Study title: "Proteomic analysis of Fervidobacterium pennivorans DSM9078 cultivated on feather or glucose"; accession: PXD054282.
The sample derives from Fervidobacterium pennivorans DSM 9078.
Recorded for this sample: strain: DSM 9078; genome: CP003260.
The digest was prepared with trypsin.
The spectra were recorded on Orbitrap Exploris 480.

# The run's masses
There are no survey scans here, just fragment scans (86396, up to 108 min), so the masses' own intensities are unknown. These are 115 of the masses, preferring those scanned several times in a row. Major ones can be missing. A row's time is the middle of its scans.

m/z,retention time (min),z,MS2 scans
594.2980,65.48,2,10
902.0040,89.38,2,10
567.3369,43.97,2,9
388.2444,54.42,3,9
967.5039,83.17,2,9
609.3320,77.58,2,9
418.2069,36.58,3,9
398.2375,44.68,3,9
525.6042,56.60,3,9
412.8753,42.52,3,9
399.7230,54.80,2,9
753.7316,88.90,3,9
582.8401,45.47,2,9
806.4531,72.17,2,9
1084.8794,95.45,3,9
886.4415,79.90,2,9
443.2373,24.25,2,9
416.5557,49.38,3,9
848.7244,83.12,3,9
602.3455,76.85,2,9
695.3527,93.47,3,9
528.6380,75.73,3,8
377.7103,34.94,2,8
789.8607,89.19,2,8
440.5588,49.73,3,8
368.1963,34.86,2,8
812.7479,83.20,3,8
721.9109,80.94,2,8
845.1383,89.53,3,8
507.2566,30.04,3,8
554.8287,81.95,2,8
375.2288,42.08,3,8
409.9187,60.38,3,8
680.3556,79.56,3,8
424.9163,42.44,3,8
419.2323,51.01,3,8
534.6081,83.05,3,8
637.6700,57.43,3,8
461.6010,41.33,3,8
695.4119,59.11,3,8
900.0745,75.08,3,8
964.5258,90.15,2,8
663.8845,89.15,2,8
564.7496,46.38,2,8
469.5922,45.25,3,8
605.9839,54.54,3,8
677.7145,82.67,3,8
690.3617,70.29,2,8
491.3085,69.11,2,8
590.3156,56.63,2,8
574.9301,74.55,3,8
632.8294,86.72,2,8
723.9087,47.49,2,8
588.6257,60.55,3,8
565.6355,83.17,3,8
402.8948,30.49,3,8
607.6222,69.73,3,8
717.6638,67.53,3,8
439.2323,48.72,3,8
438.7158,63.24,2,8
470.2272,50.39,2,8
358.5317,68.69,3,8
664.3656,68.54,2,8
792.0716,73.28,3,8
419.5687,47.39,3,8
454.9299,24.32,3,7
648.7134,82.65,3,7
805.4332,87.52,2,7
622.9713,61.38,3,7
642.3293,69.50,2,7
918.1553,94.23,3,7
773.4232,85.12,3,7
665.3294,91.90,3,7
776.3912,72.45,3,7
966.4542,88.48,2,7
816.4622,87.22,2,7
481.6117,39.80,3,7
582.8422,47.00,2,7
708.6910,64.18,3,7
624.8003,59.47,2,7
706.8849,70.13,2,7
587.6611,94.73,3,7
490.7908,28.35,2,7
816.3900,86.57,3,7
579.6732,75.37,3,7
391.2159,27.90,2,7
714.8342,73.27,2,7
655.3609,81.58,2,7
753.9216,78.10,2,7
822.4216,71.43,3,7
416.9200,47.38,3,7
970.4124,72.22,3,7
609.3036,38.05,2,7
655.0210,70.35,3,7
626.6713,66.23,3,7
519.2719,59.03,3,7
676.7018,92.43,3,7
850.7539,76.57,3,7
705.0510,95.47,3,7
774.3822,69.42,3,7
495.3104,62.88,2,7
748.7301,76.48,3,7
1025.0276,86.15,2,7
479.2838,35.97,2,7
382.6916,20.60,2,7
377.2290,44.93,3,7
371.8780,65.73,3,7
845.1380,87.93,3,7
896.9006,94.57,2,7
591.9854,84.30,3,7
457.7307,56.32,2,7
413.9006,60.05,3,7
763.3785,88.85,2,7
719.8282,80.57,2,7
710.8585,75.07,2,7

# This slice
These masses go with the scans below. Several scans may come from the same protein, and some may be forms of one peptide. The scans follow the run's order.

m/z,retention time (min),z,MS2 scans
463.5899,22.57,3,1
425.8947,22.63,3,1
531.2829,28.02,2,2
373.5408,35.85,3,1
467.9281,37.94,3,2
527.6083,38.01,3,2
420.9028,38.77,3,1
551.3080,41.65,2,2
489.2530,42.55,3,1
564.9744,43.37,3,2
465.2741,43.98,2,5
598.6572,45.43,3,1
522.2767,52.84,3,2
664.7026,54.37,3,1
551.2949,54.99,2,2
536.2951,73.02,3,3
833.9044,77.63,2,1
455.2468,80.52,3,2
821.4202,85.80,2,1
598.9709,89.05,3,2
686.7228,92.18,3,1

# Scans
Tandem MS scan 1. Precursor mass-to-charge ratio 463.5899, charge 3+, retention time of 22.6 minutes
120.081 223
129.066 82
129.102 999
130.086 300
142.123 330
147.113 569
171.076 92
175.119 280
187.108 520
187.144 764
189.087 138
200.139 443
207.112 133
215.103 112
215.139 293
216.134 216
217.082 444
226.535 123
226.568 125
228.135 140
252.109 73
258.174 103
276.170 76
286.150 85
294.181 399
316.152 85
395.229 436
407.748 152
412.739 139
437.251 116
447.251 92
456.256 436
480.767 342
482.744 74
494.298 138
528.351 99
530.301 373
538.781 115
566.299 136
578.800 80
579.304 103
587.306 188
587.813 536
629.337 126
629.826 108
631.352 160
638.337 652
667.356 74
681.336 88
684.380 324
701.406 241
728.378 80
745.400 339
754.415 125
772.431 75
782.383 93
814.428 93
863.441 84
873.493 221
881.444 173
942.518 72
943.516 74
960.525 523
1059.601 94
Best candidate: ITDVSKNHVTFK (0.99)
Protein: Thioesterase (Ferpe_0401, H9UAJ8)
Peak annotations: 129.102 -> y1-H2O, 187.144 -> a2, 638.337 -> y11^2, 147.113 -> y1, 587.813 -> y10^2, 960.525 -> y8, 187.108 -> int VS, 217.082 -> int TD, 395.229 -> y3, 294.181 -> y2, 530.301 -> y9^2, 480.767 -> y8^2, 745.400 -> y6, 130.086 -> y1-NH3, 215.139 -> b2, 120.081 -> imm(F), 873.493 -> y7, 216.134 -> int SK, 631.352 -> y5, 189.087 -> int TD-CO, 494.298 -> y4, 629.337 -> y11-H2O^2, 437.251 -> y7^2, 215.103 -> int DV, 629.826 -> y11-NH3^2, 579.304 -> y10-NH3^2, 1059.601 -> y9, 316.152 -> int TDV, 728.378 -> y6-NH3, 276.170 -> y2-H2O, 943.516 -> y8-H2O isotope, 252.109 -> int NH, 942.518 -> y8-H2O

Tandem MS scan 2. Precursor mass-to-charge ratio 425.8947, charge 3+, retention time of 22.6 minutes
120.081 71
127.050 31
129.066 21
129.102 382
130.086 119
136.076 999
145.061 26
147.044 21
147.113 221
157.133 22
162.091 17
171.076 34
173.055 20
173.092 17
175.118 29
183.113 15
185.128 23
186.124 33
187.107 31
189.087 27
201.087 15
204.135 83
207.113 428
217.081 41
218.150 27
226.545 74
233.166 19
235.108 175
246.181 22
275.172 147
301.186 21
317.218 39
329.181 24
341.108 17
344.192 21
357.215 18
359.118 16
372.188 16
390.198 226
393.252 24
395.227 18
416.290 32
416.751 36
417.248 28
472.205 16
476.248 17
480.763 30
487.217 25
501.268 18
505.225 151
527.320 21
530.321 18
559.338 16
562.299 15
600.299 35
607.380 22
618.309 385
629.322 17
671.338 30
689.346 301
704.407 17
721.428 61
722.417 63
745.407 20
Best candidate: TDVSKNHVTFK (0.50); something else (0.50)
Protein: Thioesterase (Ferpe_0401, H9UAJ8), if the peptide is right
Peak annotations: 129.102 -> y1-H2O, 147.113 -> y1, 130.086 -> y1-NH3, 120.081 -> imm(F), 217.081 -> b2, 480.763 -> y8^2, 189.087 -> a2, 745.407 -> y6, 395.227 -> y3

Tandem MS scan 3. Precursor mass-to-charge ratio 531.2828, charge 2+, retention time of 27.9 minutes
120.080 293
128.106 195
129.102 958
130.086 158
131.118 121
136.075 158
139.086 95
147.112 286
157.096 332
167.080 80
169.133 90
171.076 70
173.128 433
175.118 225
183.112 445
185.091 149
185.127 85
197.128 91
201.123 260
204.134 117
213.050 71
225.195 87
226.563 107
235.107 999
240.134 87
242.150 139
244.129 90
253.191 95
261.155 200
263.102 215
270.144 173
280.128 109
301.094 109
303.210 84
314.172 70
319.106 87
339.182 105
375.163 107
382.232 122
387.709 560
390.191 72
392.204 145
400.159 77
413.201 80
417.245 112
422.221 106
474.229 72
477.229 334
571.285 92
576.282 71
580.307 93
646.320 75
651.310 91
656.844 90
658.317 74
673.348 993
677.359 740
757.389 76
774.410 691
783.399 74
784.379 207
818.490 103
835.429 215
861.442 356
Best candidate: VTSPPYNVGK (0.99)
Protein: Methyltransferase (Ferpe_1738, H9UE48)
Peak annotations: 129.102 -> y1-H2O, 677.359 -> y6, 774.410 -> y7, 387.709 -> y7^2, 183.112 -> b2-H2O, 173.128 -> a2, 861.442 -> y8, 147.112 -> y1, 201.123 -> b2, 270.144 -> b3-H2O, 130.086 -> y1-NH3, 136.075 -> imm(Y), 204.134 -> y2, 417.245 -> y4, 375.163 -> int PYN, 422.221 -> y8-H2O^2, 339.182 -> y6^2, 580.307 -> y5, 571.285 -> int PPYNV, 757.389 -> y7-NH3, 474.229 -> int PYNV

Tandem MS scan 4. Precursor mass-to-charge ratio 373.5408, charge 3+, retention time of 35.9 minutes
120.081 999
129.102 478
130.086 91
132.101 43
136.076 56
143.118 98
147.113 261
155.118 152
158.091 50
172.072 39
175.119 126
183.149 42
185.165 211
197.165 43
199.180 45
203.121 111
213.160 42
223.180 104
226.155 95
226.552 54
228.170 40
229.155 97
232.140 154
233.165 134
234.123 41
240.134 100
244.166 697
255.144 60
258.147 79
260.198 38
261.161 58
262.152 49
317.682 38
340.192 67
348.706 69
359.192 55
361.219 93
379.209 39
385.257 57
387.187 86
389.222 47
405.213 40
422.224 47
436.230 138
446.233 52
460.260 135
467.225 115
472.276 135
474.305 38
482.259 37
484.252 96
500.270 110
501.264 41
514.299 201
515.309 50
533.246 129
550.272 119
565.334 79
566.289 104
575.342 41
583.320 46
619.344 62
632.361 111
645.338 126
Best candidate: KEEIFIDPK (0.99)
Protein: CAAX amino terminal protease family (Ferpe_1729, H9UE40)
Peak annotations: 120.081 -> imm(F), 244.166 -> y2, 129.102 -> y1-H2O, 147.113 -> y1, 472.276 -> y4, 500.270 -> b4, 240.134 -> b2-H2O, 226.155 -> y2-H2O, 130.086 -> y1-NH3, 387.187 -> b3, 258.147 -> b2, 619.344 -> y5, 359.192 -> y3, 482.259 -> b4-H2O

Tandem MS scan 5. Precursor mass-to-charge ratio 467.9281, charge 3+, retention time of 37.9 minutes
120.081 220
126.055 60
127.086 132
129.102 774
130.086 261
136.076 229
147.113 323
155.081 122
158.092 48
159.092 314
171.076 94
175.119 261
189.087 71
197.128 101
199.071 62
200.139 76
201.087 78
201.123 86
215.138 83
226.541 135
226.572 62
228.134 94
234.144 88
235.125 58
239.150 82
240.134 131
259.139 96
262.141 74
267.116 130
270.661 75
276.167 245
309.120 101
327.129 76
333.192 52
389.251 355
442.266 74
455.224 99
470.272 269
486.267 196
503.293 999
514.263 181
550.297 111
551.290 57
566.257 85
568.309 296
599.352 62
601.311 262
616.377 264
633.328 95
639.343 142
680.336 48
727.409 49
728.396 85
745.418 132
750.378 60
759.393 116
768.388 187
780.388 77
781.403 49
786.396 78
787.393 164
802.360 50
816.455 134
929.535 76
Best candidate: ESQKIAEINLTR (0.99)
Protein: Thioesterase (Ferpe_0401, H9UAJ8)
Peak annotations: 503.293 -> y4, 389.251 -> y3, 568.309 -> b5-H2O, 616.377 -> y5, 175.119 -> y1, 276.167 -> y2, 486.267 -> y4-NH3, 768.388 -> b7-H2O, 639.343 -> b6-H2O, 816.455 -> y7, 745.418 -> y6, 197.128 -> int LT-H2O, 455.224 -> b4-H2O, 259.139 -> y2-NH3, 228.134 -> int IN, 728.396 -> y6-NH3, 215.138 -> int LT, 786.396 -> b7, 201.087 -> int AE, 327.129 -> b3-H2O, 929.535 -> y8, 200.139 -> int IN-CO, 442.266 -> int KIAE, 189.087 -> a2, 199.071 -> b2-H2O, 599.352 -> y5-NH3, 727.409 -> y6-H2O, 158.092 -> y1-NH3

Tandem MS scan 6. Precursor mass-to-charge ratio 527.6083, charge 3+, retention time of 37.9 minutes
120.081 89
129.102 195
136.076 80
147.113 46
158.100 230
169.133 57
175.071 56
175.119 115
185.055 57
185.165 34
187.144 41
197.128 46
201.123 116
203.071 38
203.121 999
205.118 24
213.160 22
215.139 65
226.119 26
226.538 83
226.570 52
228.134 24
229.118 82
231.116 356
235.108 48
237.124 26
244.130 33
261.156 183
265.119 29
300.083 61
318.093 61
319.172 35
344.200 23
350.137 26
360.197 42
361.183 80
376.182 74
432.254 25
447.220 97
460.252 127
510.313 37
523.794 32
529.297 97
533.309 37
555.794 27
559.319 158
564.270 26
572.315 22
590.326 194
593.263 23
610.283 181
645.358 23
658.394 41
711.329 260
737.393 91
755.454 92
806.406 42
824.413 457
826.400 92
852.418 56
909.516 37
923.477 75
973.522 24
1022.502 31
Best candidate: VEIEHM[Oxidation]APVVVGER (0.90)
Protein: Thioesterase (Ferpe_0401, H9UAJ8)
Peak annotations: 559.319 -> y5, 460.252 -> y4, 201.123 -> a2, 175.119 -> y1, 755.454 -> y7, 229.118 -> b2, 361.183 -> y3, 658.394 -> y6, 909.516 -> y9-CH4SO, 523.794 -> y10-CH4SO^2, 1022.502 -> b9, 555.794 -> y10^2, 973.522 -> y9
Probable second peptide in the scan: MVLTYADNK (2+, m/z 527.76): 147.113 -> y1, 231.116 -> b2, 261.156 -> y2, 344.200 -> b3, 376.182 -> y3, 447.220 -> y4, 610.283 -> y5, 711.329 -> y6, 824.413 -> y7

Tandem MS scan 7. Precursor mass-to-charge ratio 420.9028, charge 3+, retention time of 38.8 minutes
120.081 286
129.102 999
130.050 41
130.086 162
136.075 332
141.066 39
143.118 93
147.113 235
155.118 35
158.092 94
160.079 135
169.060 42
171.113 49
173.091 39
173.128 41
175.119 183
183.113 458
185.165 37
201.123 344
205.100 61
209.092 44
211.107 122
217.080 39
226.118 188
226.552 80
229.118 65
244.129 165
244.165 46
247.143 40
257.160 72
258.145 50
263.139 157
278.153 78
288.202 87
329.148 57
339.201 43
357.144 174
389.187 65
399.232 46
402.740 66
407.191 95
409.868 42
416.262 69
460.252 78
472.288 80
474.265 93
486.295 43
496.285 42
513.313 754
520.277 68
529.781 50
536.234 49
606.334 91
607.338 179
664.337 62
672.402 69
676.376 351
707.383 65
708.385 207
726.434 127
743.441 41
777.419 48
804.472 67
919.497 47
Best candidate: EVLDKYPQIR (0.99)
Protein: Periplasmic glycine betaine/choline-binding (Lipo)protein of an ABC-type transport system (Osmoprotectant binding protein) (Ferpe_1112, H9UCH0)
Peak annotations: 513.313 -> y4, 676.376 -> y5, 201.123 -> a2, 136.075 -> imm(Y), 175.119 -> y1, 211.107 -> b2-H2O, 407.191 -> int DKY, 158.092 -> y1-NH3, 288.202 -> y2, 460.252 -> y7^2, 257.160 -> y4^2, 416.262 -> y3, 520.277 -> int LDKY, 804.472 -> y6, 402.740 -> y6^2, 229.118 -> b2, 919.497 -> y7, 399.232 -> y3-NH3, 339.201 -> int PQI, 496.285 -> y4-NH3

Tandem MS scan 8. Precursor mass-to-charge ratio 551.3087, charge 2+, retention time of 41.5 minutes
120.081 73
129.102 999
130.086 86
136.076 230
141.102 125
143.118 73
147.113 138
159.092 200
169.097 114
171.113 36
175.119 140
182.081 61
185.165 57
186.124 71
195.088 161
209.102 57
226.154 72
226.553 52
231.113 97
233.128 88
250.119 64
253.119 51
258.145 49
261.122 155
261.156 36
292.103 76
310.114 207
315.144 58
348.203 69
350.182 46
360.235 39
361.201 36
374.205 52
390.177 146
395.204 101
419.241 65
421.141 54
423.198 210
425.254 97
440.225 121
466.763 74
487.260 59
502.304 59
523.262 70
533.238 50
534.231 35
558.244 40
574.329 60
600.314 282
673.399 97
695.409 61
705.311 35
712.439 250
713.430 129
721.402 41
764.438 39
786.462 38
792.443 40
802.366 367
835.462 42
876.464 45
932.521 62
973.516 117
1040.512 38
Best candidate: KPYIPLHAY (0.99)
Protein: Methyltransferase (Ferpe_1738, H9UE48)
Peak annotations: 600.314 -> y5, 712.439 -> b6, 136.076 -> imm(Y), 390.177 -> y3, 973.516 -> y8, 425.254 -> b7^2, 226.154 -> b2, 348.203 -> int PLH, 419.241 -> int PLHA, 695.409 -> b6-NH3, 182.081 -> y1, 502.304 -> b4, 487.260 -> y8^2, 374.205 -> int PYI, 253.119 -> y2, 876.464 -> y7, 721.402 -> int PYIPLH

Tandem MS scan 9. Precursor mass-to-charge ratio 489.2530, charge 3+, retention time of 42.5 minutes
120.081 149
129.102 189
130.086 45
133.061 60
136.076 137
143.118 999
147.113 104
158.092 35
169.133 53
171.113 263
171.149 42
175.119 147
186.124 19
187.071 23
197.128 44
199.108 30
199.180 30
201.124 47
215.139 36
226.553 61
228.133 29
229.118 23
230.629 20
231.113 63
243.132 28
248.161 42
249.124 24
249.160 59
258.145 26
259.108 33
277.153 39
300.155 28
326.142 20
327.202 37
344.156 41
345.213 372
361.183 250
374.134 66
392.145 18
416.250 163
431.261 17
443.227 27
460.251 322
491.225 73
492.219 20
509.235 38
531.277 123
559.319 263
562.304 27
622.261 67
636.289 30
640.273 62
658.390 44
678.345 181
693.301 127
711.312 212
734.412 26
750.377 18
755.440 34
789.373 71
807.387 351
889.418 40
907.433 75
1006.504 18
Against scan 6, the neutral mass is about 115.07 Da lighter. Shared peaks include that scan's y1, y3, y4, y5, y6 and y7. Shifted by that mass: scan 6's b9 to 907.433 (b8 here).
Best candidate: EIEHMAPVVVGER (0.99)
Protein: Thioesterase (Ferpe_0401, H9UAJ8)
Peak annotations: 460.251 -> y4, 559.319 -> y5, 361.183 -> y3, 711.312 -> b6, 175.119 -> y1, 693.301 -> b6-H2O, 907.433 -> b8, 491.225 -> b4-H2O, 622.261 -> b5-H2O, 640.273 -> b5, 658.390 -> y6, 344.156 -> y3-NH3, 889.418 -> b8-H2O, 509.235 -> b4, 215.139 -> a2, 158.092 -> y1-NH3, 755.440 -> y7, 243.132 -> b2, 443.227 -> y4-NH3, 230.629 -> y4^2, 1006.504 -> b9

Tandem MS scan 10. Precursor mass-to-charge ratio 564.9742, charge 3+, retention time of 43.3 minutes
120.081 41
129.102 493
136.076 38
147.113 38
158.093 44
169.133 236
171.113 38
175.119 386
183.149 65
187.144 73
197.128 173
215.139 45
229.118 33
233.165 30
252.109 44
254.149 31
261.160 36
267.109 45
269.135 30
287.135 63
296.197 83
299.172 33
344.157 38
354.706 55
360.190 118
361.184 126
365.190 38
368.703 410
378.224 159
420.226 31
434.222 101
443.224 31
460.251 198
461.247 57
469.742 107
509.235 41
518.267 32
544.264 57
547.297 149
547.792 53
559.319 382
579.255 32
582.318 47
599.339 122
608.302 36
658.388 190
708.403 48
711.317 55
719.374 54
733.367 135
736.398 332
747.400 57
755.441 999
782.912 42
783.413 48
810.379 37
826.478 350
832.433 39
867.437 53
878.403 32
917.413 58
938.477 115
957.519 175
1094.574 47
Against scan 9, this peptide measures about 227.16 Da heavier. The peaks in common include scan 9's y1, y3, y4, y5, y6 and y7. Moved by the same mass: that scan's b4 to 736.398 (b6 here), b5 to 867.437 (b7 here), b6 to 938.477 (b8 here).
Best candidate: KVEIEHMAPVVVGER (0.99)
Protein: Thioesterase (Ferpe_0401, H9UAJ8)
Peak annotations: 755.441 -> y7, 368.703 -> b6^2, 175.119 -> y1, 559.319 -> y5, 826.478 -> y8, 736.398 -> b6, 169.133 -> int PV-CO, 460.251 -> y4, 658.388 -> y6, 957.519 -> y9, 197.128 -> int PV, 378.224 -> y7^2, 361.184 -> y3, 599.339 -> b5, 360.190 -> b6-NH3^2, 938.477 -> b8, 469.742 -> b8^2, 434.222 -> b7^2, 296.197 -> int PVV, 287.135 -> y2-NH3, 719.374 -> b6-NH3, 867.437 -> b7, 547.792 -> y10^2, 783.413 -> y14^2 isotope, 708.403 -> a6, 582.318 -> b5-NH3, 1094.574 -> y10, 267.109 -> int EH, 158.093 -> y1-NH3, 782.912 -> y14^2, 509.235 -> int EIEH, 344.157 -> y3-NH3, 229.118 -> int VE, 518.267 -> b9^2, 443.224 -> y4-NH3

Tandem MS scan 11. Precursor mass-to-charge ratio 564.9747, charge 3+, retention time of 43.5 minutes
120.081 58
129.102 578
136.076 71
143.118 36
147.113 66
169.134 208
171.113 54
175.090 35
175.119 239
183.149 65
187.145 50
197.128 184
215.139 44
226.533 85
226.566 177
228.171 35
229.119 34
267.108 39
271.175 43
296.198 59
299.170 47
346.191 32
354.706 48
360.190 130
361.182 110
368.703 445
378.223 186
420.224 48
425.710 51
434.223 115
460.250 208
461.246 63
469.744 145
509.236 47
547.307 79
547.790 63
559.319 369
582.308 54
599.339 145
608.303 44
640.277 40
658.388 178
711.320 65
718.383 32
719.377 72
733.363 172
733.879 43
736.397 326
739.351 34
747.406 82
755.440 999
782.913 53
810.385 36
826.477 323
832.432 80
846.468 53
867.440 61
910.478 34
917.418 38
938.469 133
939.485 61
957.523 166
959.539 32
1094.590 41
The same precursor as scan 10 and at about the same time. Shared peaks include scan 10's y5, y6, y7, y7^2, y8, y9, y10^2 and y14^2.
Best candidate: KVEIEHMAPVVVGER (0.99)
Protein: Thioesterase (Ferpe_0401, H9UAJ8)
Peak annotations: 755.440 -> y7, 368.703 -> b6^2, 559.319 -> y5, 736.397 -> b6, 826.477 -> y8, 175.119 -> y1, 460.250 -> y4, 169.134 -> int PV-CO, 378.223 -> y7^2, 197.128 -> int PV, 658.388 -> y6, 957.523 -> y9, 469.744 -> b8^2, 599.339 -> b5, 938.469 -> b8, 360.190 -> b6-NH3^2, 434.223 -> b7^2, 361.182 -> y3, 719.377 -> b6-NH3, 547.790 -> y10^2, 867.440 -> b7, 296.198 -> int PVV, 582.308 -> b5-NH3, 782.913 -> y14^2, 425.710 -> b7-NH3^2, 509.236 -> int EIEH, 267.108 -> int EH, 228.171 -> b2, 910.478 -> a8, 229.119 -> int VE, 718.383 -> b6-H2O

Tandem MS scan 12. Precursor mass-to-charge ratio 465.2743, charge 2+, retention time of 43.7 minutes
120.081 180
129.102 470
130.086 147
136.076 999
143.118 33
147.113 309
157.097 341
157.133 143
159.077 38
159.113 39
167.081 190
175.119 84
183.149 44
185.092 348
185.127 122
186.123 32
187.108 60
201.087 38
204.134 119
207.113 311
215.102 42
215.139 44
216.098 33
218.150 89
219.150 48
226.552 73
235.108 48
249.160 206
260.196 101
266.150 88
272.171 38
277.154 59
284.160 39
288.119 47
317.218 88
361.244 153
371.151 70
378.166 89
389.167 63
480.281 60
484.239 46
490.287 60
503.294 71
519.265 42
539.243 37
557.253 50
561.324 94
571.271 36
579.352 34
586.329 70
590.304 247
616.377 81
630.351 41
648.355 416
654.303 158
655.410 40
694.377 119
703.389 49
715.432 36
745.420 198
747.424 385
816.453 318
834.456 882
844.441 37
Compared with scan 5, this peptide measures about 472.23 Da lighter. Recurring here: scan 5's y1, y4, y5, y6 and y7.
Best candidate: IAEINLTR (0.90)
Protein: Thioesterase (Ferpe_0401, H9UAJ8)
Peak annotations: 816.453 -> y7, 745.420 -> y6, 157.133 -> a2, 185.127 -> b2, 175.119 -> y1, 616.377 -> y5, 503.294 -> y4

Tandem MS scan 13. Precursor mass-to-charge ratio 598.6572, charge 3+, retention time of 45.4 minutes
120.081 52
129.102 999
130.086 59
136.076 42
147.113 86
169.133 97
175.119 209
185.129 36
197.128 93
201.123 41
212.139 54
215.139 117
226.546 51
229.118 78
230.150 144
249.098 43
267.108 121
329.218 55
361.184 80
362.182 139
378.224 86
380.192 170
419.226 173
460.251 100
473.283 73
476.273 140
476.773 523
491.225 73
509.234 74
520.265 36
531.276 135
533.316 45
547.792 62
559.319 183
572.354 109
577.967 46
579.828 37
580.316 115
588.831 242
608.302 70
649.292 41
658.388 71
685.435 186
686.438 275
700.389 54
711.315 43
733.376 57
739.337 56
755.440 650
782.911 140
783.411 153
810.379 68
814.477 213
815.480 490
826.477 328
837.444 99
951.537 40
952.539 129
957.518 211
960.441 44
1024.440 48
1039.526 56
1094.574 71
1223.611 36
Against scan 11, the neutral mass is about 101.05 Da heavier. Shared peaks include scan 11's y5, y6, y7, y7^2, y8, y9, y10^2 and y14^2. Moved by the same mass, divided by the ion's charge: that scan's b2 to 329.218 (b3 here), b5 to 700.389 (b6 here), b6 to 837.444 (b7 here), b6^2 to 419.226 (b7^2 here), b8 to 1039.526 (b9 here).
Best candidate: TKVEIEHMAPVVVGER (0.99)
Protein: Thioesterase (Ferpe_0401, H9UAJ8)
Peak annotations: 755.440 -> y7, 826.477 -> y8, 957.518 -> y9, 175.119 -> y1, 559.319 -> y5, 419.226 -> b7^2, 380.192 -> int IEH, 783.411 -> y14^2 isotope, 230.150 -> b2, 782.911 -> y14^2, 362.182 -> int IEH-H2O, 460.251 -> y4, 837.444 -> b7, 378.224 -> y7^2, 361.184 -> y3, 509.234 -> int EIEH, 658.388 -> y6, 1094.574 -> y10, 547.792 -> y10^2, 733.376 -> y13^2, 1039.526 -> b9, 329.218 -> b3, 700.389 -> b6, 212.139 -> b2-H2O, 1223.611 -> y11, 520.265 -> b9^2

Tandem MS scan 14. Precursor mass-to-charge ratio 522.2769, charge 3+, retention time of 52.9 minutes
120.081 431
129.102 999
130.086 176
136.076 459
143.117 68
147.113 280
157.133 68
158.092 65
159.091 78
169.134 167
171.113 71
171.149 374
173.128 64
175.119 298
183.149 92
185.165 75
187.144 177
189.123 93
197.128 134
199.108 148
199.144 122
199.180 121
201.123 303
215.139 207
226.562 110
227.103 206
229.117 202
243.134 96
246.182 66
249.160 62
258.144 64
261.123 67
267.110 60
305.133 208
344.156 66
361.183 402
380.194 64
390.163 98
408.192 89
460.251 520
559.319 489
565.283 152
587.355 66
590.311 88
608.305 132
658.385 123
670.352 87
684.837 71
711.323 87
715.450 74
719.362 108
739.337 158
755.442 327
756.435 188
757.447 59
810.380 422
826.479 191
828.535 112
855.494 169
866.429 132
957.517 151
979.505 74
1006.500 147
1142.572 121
Compared with scan 6, this peptide measures about 15.99 Da lighter. Shared peaks include scan 6's b2, y1, y3, y4, y5, y6 and y7. Moved by the same mass: that scan's b9 to 1006.500, y9 to 957.517.
Best candidate: VEIEHMAPVVVGER (0.99)
Protein: Thioesterase (Ferpe_0401, H9UAJ8)
Peak annotations: 460.251 -> y4, 559.319 -> y5, 810.380 -> b7, 361.183 -> y3, 755.442 -> y7, 201.123 -> a2, 175.119 -> y1, 229.117 -> b2, 826.479 -> y8, 739.337 -> b6, 957.517 -> y9, 1006.500 -> b9, 608.305 -> b5, 658.385 -> y6, 344.156 -> y3-NH3, 158.092 -> y1-NH3, 380.194 -> int IEH
Probable second peptide in the scan: VVPEYLFEGEKEK (3+, m/z 522.94): 147.113 -> y1, 199.144 -> b2, 590.311 -> y5, 866.429 -> y7, 979.505 -> y8, 1142.572 -> y9

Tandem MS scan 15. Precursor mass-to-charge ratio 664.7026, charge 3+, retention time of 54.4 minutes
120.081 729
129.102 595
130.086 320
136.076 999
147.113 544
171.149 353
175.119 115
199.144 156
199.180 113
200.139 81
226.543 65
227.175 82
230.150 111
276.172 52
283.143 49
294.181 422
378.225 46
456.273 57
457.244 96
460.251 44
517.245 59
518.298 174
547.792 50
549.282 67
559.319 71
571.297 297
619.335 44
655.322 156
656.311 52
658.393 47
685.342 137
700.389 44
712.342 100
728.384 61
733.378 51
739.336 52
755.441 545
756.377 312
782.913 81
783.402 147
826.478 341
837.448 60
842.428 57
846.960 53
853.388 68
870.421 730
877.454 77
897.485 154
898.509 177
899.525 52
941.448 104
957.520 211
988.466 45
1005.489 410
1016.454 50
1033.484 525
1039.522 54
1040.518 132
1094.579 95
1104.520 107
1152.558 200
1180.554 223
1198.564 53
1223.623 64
Relative to scan 13, this peptide measures about 198.14 Da heavier. Shared peaks include that scan's y7^2, y8, y9, y10, y10^2, y11, y13^2 and y14^2. Moved by the same mass, divided by the ion's charge: scan 13's b7^2 to 518.298 (b9^2 here), b9^2 to 619.335 (b11^2 here).
Best candidate: VVTKVEIEHMAPVVVGER (0.99)
Protein: Thioesterase (Ferpe_0401, H9UAJ8)
Peak annotations: 755.441 -> y7, 171.149 -> a2, 826.478 -> y8, 957.520 -> y9, 518.298 -> b9^2, 199.144 -> b2, 897.485 -> y16^2, 175.119 -> y1, 1094.579 -> y10, 782.913 -> y14^2, 559.319 -> y5, 1223.623 -> y11, 846.960 -> y15^2, 733.378 -> y13^2, 547.792 -> y10^2, 658.393 -> y6, 378.225 -> y7^2, 619.335 -> b11^2, 460.251 -> y4

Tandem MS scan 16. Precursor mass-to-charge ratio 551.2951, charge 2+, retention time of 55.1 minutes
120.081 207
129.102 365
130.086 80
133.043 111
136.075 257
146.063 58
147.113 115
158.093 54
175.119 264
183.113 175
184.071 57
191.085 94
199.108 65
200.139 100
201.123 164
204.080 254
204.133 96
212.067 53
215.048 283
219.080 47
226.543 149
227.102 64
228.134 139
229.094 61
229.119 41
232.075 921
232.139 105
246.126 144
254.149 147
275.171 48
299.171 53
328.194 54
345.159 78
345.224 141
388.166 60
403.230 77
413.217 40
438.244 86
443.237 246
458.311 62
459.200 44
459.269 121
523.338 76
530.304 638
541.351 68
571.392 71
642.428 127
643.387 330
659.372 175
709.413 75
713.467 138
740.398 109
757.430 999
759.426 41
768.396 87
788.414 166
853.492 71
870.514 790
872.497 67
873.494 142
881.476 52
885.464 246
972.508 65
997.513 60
Best candidate: AC[Carbamidomethyl]INIANLGR (0.99)
Protein: Methyltransferase (Ferpe_1738, H9UE48)
Peak annotations: 757.430 -> y7, 232.075 -> b2, 870.514 -> y8, 530.304 -> y5, 643.387 -> y6, 175.119 -> y1, 204.080 -> a2, 345.224 -> y3, 228.134 -> int IN, 459.269 -> y4, 133.043 -> imm(C(cam)), 740.398 -> y7-NH3, 232.139 -> y2, 200.139 -> int IN-CO, 345.159 -> b3, 853.492 -> y8-NH3, 388.166 -> int C[Carbamidomethyl]IN, 158.093 -> y1-NH3, 328.194 -> y3-NH3, 299.171 -> int NIA, 459.200 -> b4, 413.217 -> int NIAN

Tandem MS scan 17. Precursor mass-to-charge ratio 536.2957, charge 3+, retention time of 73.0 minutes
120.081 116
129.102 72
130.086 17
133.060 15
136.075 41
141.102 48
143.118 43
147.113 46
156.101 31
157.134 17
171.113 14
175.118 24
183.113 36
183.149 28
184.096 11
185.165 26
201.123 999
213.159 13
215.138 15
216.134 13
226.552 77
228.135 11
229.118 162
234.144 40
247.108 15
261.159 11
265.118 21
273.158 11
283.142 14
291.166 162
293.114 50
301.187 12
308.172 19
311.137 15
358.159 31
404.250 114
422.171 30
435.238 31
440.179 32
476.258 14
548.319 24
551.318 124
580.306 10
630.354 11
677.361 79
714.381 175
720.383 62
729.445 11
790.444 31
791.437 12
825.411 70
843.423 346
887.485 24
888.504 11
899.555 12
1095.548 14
Best candidate: IGHPAPFPIELPYR (0.90)
Protein: Methyltransferase (Ferpe_1738, H9UE48)
Peak annotations: 120.081 -> imm(F), 677.361 -> y5, 720.383 -> b7, 143.118 -> a2, 136.075 -> imm(Y), 435.238 -> y3, 790.444 -> y6, 175.118 -> y1, 548.319 -> y4, 308.172 -> b3, 476.258 -> b5, 171.113 -> b2
Probable second peptide in the scan: DIEYFLGSK (2+, m/z 536.27): 147.113 -> y1, 229.118 -> b2, 234.144 -> y2, 291.166 -> y3, 358.159 -> b3, 404.250 -> y4, 551.318 -> y5, 714.381 -> y6, 843.423 -> y7

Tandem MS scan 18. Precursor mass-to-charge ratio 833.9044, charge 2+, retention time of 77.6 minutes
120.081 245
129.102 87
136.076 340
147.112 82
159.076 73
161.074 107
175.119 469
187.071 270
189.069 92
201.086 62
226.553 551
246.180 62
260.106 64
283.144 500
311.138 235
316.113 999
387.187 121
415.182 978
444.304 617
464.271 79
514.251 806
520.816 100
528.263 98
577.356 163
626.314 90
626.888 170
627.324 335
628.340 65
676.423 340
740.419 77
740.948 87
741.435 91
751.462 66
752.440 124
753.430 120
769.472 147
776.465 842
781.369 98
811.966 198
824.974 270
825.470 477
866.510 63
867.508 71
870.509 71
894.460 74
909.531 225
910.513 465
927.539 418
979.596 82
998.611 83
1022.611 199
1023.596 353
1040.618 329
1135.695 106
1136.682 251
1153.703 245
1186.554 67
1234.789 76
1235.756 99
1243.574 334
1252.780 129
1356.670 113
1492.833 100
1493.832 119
Best candidate: FYIGYEINEEYVK (0.90)
Protein: Methyltransferase (Ferpe_1738, H9UE48)
Peak annotations: 283.144 -> a2, 136.076 -> imm(Y), 1243.574 -> y10, 120.081 -> imm(F), 311.138 -> b2, 1356.670 -> y11, 781.369 -> y6, 129.102 -> y1-H2O, 147.112 -> y1, 894.460 -> y7, 1186.554 -> y9, 246.180 -> y2

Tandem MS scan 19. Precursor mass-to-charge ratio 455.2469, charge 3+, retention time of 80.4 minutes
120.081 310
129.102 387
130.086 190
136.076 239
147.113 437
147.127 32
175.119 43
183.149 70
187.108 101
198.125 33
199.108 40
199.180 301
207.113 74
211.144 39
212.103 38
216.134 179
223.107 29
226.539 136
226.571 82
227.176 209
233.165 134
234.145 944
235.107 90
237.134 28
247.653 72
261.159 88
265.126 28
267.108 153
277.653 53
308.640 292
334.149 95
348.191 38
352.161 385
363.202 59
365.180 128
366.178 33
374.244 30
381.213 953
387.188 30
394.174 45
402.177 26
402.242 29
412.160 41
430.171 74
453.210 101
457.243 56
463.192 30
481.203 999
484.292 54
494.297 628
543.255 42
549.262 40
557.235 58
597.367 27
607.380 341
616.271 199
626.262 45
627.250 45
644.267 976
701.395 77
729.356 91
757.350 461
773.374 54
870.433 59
Best candidate: DVHEYILIFSK (0.99)
Protein: Methyltransferase (Ferpe_1738, H9UE48)
Peak annotations: 481.203 -> b4, 644.267 -> b5, 381.213 -> y3, 234.145 -> y2, 494.297 -> y4, 757.350 -> b6, 147.113 -> y1, 129.102 -> y1-H2O, 352.161 -> b3, 607.380 -> y5, 120.081 -> imm(F), 199.180 -> int IL-CO, 136.076 -> imm(Y), 227.176 -> int IL, 616.271 -> a5, 130.086 -> y1-NH3, 216.134 -> y2-H2O, 267.108 -> int HE, 233.165 -> int IF-CO, 453.210 -> a4, 187.108 -> a2, 334.149 -> b3-H2O, 729.356 -> a6, 235.107 -> int FS, 261.159 -> int IF, 207.113 -> int FS-CO, 430.171 -> int HEY, 247.653 -> y4^2, 363.202 -> y3-H2O, 870.433 -> b7, 626.262 -> b5-H2O, 543.255 -> int HEYI, 412.160 -> int HEY-H2O, 348.191 -> int IFS, 366.178 -> int VHE, 463.192 -> b4-H2O, 374.244 -> int LIF, 237.134 -> int VH

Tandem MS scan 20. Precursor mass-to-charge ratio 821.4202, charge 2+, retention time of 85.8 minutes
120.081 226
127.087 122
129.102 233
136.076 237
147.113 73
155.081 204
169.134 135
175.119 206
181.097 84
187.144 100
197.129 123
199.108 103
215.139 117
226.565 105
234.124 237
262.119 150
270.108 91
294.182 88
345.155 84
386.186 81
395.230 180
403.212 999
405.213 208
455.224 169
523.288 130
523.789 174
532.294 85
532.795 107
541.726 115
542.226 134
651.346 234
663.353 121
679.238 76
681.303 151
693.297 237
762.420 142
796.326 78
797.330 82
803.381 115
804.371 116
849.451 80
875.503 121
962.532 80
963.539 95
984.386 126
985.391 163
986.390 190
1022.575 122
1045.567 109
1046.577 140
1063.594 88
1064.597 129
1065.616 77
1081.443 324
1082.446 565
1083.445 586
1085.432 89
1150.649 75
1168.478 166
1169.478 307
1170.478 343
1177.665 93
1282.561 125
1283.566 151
Best candidate: NFTEQFIVSNMIAK (0.90)
Protein: Periplasmic glycine betaine/choline-binding (Lipo)protein of an ABC-type transport system (Osmoprotectant binding protein) (Ferpe_1112, H9UCH0)
Peak annotations: 234.124 -> a2, 129.102 -> y1-H2O, 120.081 -> imm(F), 262.119 -> b2, 762.420 -> y7, 1022.575 -> y9, 875.503 -> y8, 663.353 -> y6, 345.155 -> b3-H2O, 147.113 -> y1

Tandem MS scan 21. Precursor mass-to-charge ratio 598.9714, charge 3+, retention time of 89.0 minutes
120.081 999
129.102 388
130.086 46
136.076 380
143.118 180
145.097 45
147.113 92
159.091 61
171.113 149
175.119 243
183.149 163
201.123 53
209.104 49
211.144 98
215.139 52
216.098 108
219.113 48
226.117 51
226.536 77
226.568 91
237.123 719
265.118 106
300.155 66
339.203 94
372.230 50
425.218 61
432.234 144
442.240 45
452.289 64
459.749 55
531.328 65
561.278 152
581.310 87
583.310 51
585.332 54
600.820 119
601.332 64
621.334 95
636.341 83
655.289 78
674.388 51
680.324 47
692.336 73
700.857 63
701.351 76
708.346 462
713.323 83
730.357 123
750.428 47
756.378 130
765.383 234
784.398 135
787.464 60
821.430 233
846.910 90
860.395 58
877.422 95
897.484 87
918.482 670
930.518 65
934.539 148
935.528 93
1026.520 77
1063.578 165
Best candidate: MKLENNFPLFEWAR (0.99)
Protein: Methyltransferase (Ferpe_1738, H9UE48)
Peak annotations: 120.081 -> imm(F), 918.482 -> y7, 708.346 -> y5, 175.119 -> y1, 821.430 -> y6, 561.278 -> y4, 432.234 -> y3, 730.357 -> b6, 877.422 -> b7, 713.323 -> b6-NH3, 159.091 -> imm(W), 860.395 -> b7-NH3, 459.749 -> y7^2

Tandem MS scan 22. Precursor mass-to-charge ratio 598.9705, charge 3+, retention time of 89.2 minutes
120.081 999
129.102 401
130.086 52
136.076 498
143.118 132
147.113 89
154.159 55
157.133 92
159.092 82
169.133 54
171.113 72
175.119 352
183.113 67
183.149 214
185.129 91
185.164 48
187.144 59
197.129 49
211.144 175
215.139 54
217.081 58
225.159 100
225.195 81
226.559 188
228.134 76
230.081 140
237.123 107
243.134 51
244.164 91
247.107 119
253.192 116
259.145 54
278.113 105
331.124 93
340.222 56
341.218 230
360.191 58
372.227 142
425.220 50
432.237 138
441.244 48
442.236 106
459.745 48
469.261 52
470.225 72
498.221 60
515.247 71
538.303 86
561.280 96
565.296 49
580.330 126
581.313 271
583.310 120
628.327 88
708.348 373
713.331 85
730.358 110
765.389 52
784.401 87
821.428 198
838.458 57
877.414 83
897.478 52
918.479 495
The same precursor as scan 21 and at about the same time. Shared peaks include scan 21's b7, y1, y3, y4, y5, y6, y7 and y7^2.
Best candidate: MKLENNFPLFEWAR (0.99)
Protein: Methyltransferase (Ferpe_1738, H9UE48)
Peak annotations: 120.081 -> imm(F), 918.479 -> y7, 708.348 -> y5, 175.119 -> y1, 821.428 -> y6, 432.237 -> y3, 730.358 -> b6, 561.280 -> y4, 713.331 -> b6-NH3, 877.414 -> b7, 159.092 -> imm(W), 459.745 -> y7^2

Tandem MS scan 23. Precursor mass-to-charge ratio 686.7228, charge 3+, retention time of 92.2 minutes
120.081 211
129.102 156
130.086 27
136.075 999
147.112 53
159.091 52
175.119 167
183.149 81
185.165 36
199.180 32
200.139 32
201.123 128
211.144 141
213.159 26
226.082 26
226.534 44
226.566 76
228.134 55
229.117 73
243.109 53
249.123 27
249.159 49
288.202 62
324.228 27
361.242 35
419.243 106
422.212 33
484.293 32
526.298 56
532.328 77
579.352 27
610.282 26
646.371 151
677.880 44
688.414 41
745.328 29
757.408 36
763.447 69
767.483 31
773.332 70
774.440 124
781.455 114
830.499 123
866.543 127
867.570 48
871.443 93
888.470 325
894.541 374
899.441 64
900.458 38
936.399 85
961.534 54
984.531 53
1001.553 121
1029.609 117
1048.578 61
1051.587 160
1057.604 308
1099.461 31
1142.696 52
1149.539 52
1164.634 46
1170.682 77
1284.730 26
Best candidate: DIVRPLSLYLNQNIMIR (0.99)
Protein: Periplasmic glycine betaine/choline-binding (Lipo)protein of an ABC-type transport system (Osmoprotectant binding protein) (Ferpe_1112, H9UCH0)
Peak annotations: 136.075 -> imm(Y), 894.541 -> b8, 888.470 -> y7, 1057.604 -> b9, 175.119 -> y1, 646.371 -> y5, 211.144 -> int PL, 201.123 -> a2, 866.543 -> a8, 1001.553 -> y8, 1029.609 -> a9, 781.455 -> b7, 419.243 -> y3, 871.443 -> y7-NH3, 183.149 -> int PL-CO, 532.328 -> y4, 1170.682 -> b10, 229.117 -> b2, 763.447 -> b7-H2O, 288.202 -> y2, 228.134 -> int LN, 243.109 -> int NQ, 984.531 -> y8-NH3, 1142.696 -> a10, 757.408 -> y6-NH3, 185.165 -> int IV-CO, 484.293 -> b4, 200.139 -> int LN-CO, 213.159 -> int IV, 1284.730 -> b11

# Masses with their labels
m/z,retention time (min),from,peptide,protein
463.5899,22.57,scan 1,ITDVSKNHVTFK,Thioesterase (H9UAJ8)
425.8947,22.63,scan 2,TDVSKNHVTFK (only a guess),"Thioesterase (H9UAJ8), if the peptide is right"
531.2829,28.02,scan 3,VTSPPYNVGK,Methyltransferase (H9UE48)
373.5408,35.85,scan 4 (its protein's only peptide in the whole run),KEEIFIDPK,CAAX amino terminal protease family (H9UE40) (rests on one peptide)
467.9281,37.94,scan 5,ESQKIAEINLTR,Thioesterase (H9UAJ8)
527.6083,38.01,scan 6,VEIEHM[Oxidation]APVVVGER,Thioesterase (H9UAJ8)
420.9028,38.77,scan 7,EVLDKYPQIR,Periplasmic glycine betaine/choline-binding (Lipo)protein of an ABC-type transport system (Osmoprotectant binding protein) (H9UCH0)
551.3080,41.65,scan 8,KPYIPLHAY,Methyltransferase (H9UE48)
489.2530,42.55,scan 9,EIEHMAPVVVGER,Thioesterase (H9UAJ8)
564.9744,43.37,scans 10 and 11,KVEIEHMAPVVVGER,Thioesterase (H9UAJ8)
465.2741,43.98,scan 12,IAEINLTR,Thioesterase (H9UAJ8)
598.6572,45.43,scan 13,TKVEIEHMAPVVVGER,Thioesterase (H9UAJ8)
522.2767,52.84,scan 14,VEIEHMAPVVVGER,Thioesterase (H9UAJ8)
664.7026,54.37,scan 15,VVTKVEIEHMAPVVVGER,Thioesterase (H9UAJ8)
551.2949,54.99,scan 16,AC[Carbamidomethyl]INIANLGR,Methyltransferase (H9UE48)
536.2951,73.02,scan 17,IGHPAPFPIELPYR,Methyltransferase (H9UE48)
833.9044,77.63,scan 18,FYIGYEINEEYVK,Methyltransferase (H9UE48)
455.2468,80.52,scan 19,DVHEYILIFSK,Methyltransferase (H9UE48)
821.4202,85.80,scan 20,NFTEQFIVSNMIAK,Periplasmic glycine betaine/choline-binding (Lipo)protein of an ABC-type transport system (Osmoprotectant binding protein) (H9UCH0)
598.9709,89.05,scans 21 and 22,MKLENNFPLFEWAR,Methyltransferase (H9UE48)
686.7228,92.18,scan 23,DIVRPLSLYLNQNIMIR,Periplasmic glycine betaine/choline-binding (Lipo)protein of an ABC-type transport system (Osmoprotectant binding protein) (H9UCH0)

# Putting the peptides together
- Scans 1, 5, 6, 9, 10, 11, 12, 13, 14 and 15: 8 peptides of Thioesterase (Ferpe_0401, H9UAJ8). These scans cover residues 64-81, 88-99 and 105-116 of its 132 residues. Scan 2 may belong here too.
- Scans 3, 8, 16, 17, 18, 19, 21 and 22: 7 peptides of Methyltransferase (Ferpe_1738, H9UE48). These scans cover residues 92-101, 133-151, 194-204, 242-255, 287-299 and 310-323 of its 326 residues.
- Scans 7, 20 and 23: 3 peptides of Periplasmic glycine betaine/choline-binding (Lipo)protein of an ABC-type transport system (Osmoprotectant binding protein) (Ferpe_1112, H9UCH0). These scans cover residues 29-42 and 240-266 of its 293 residues.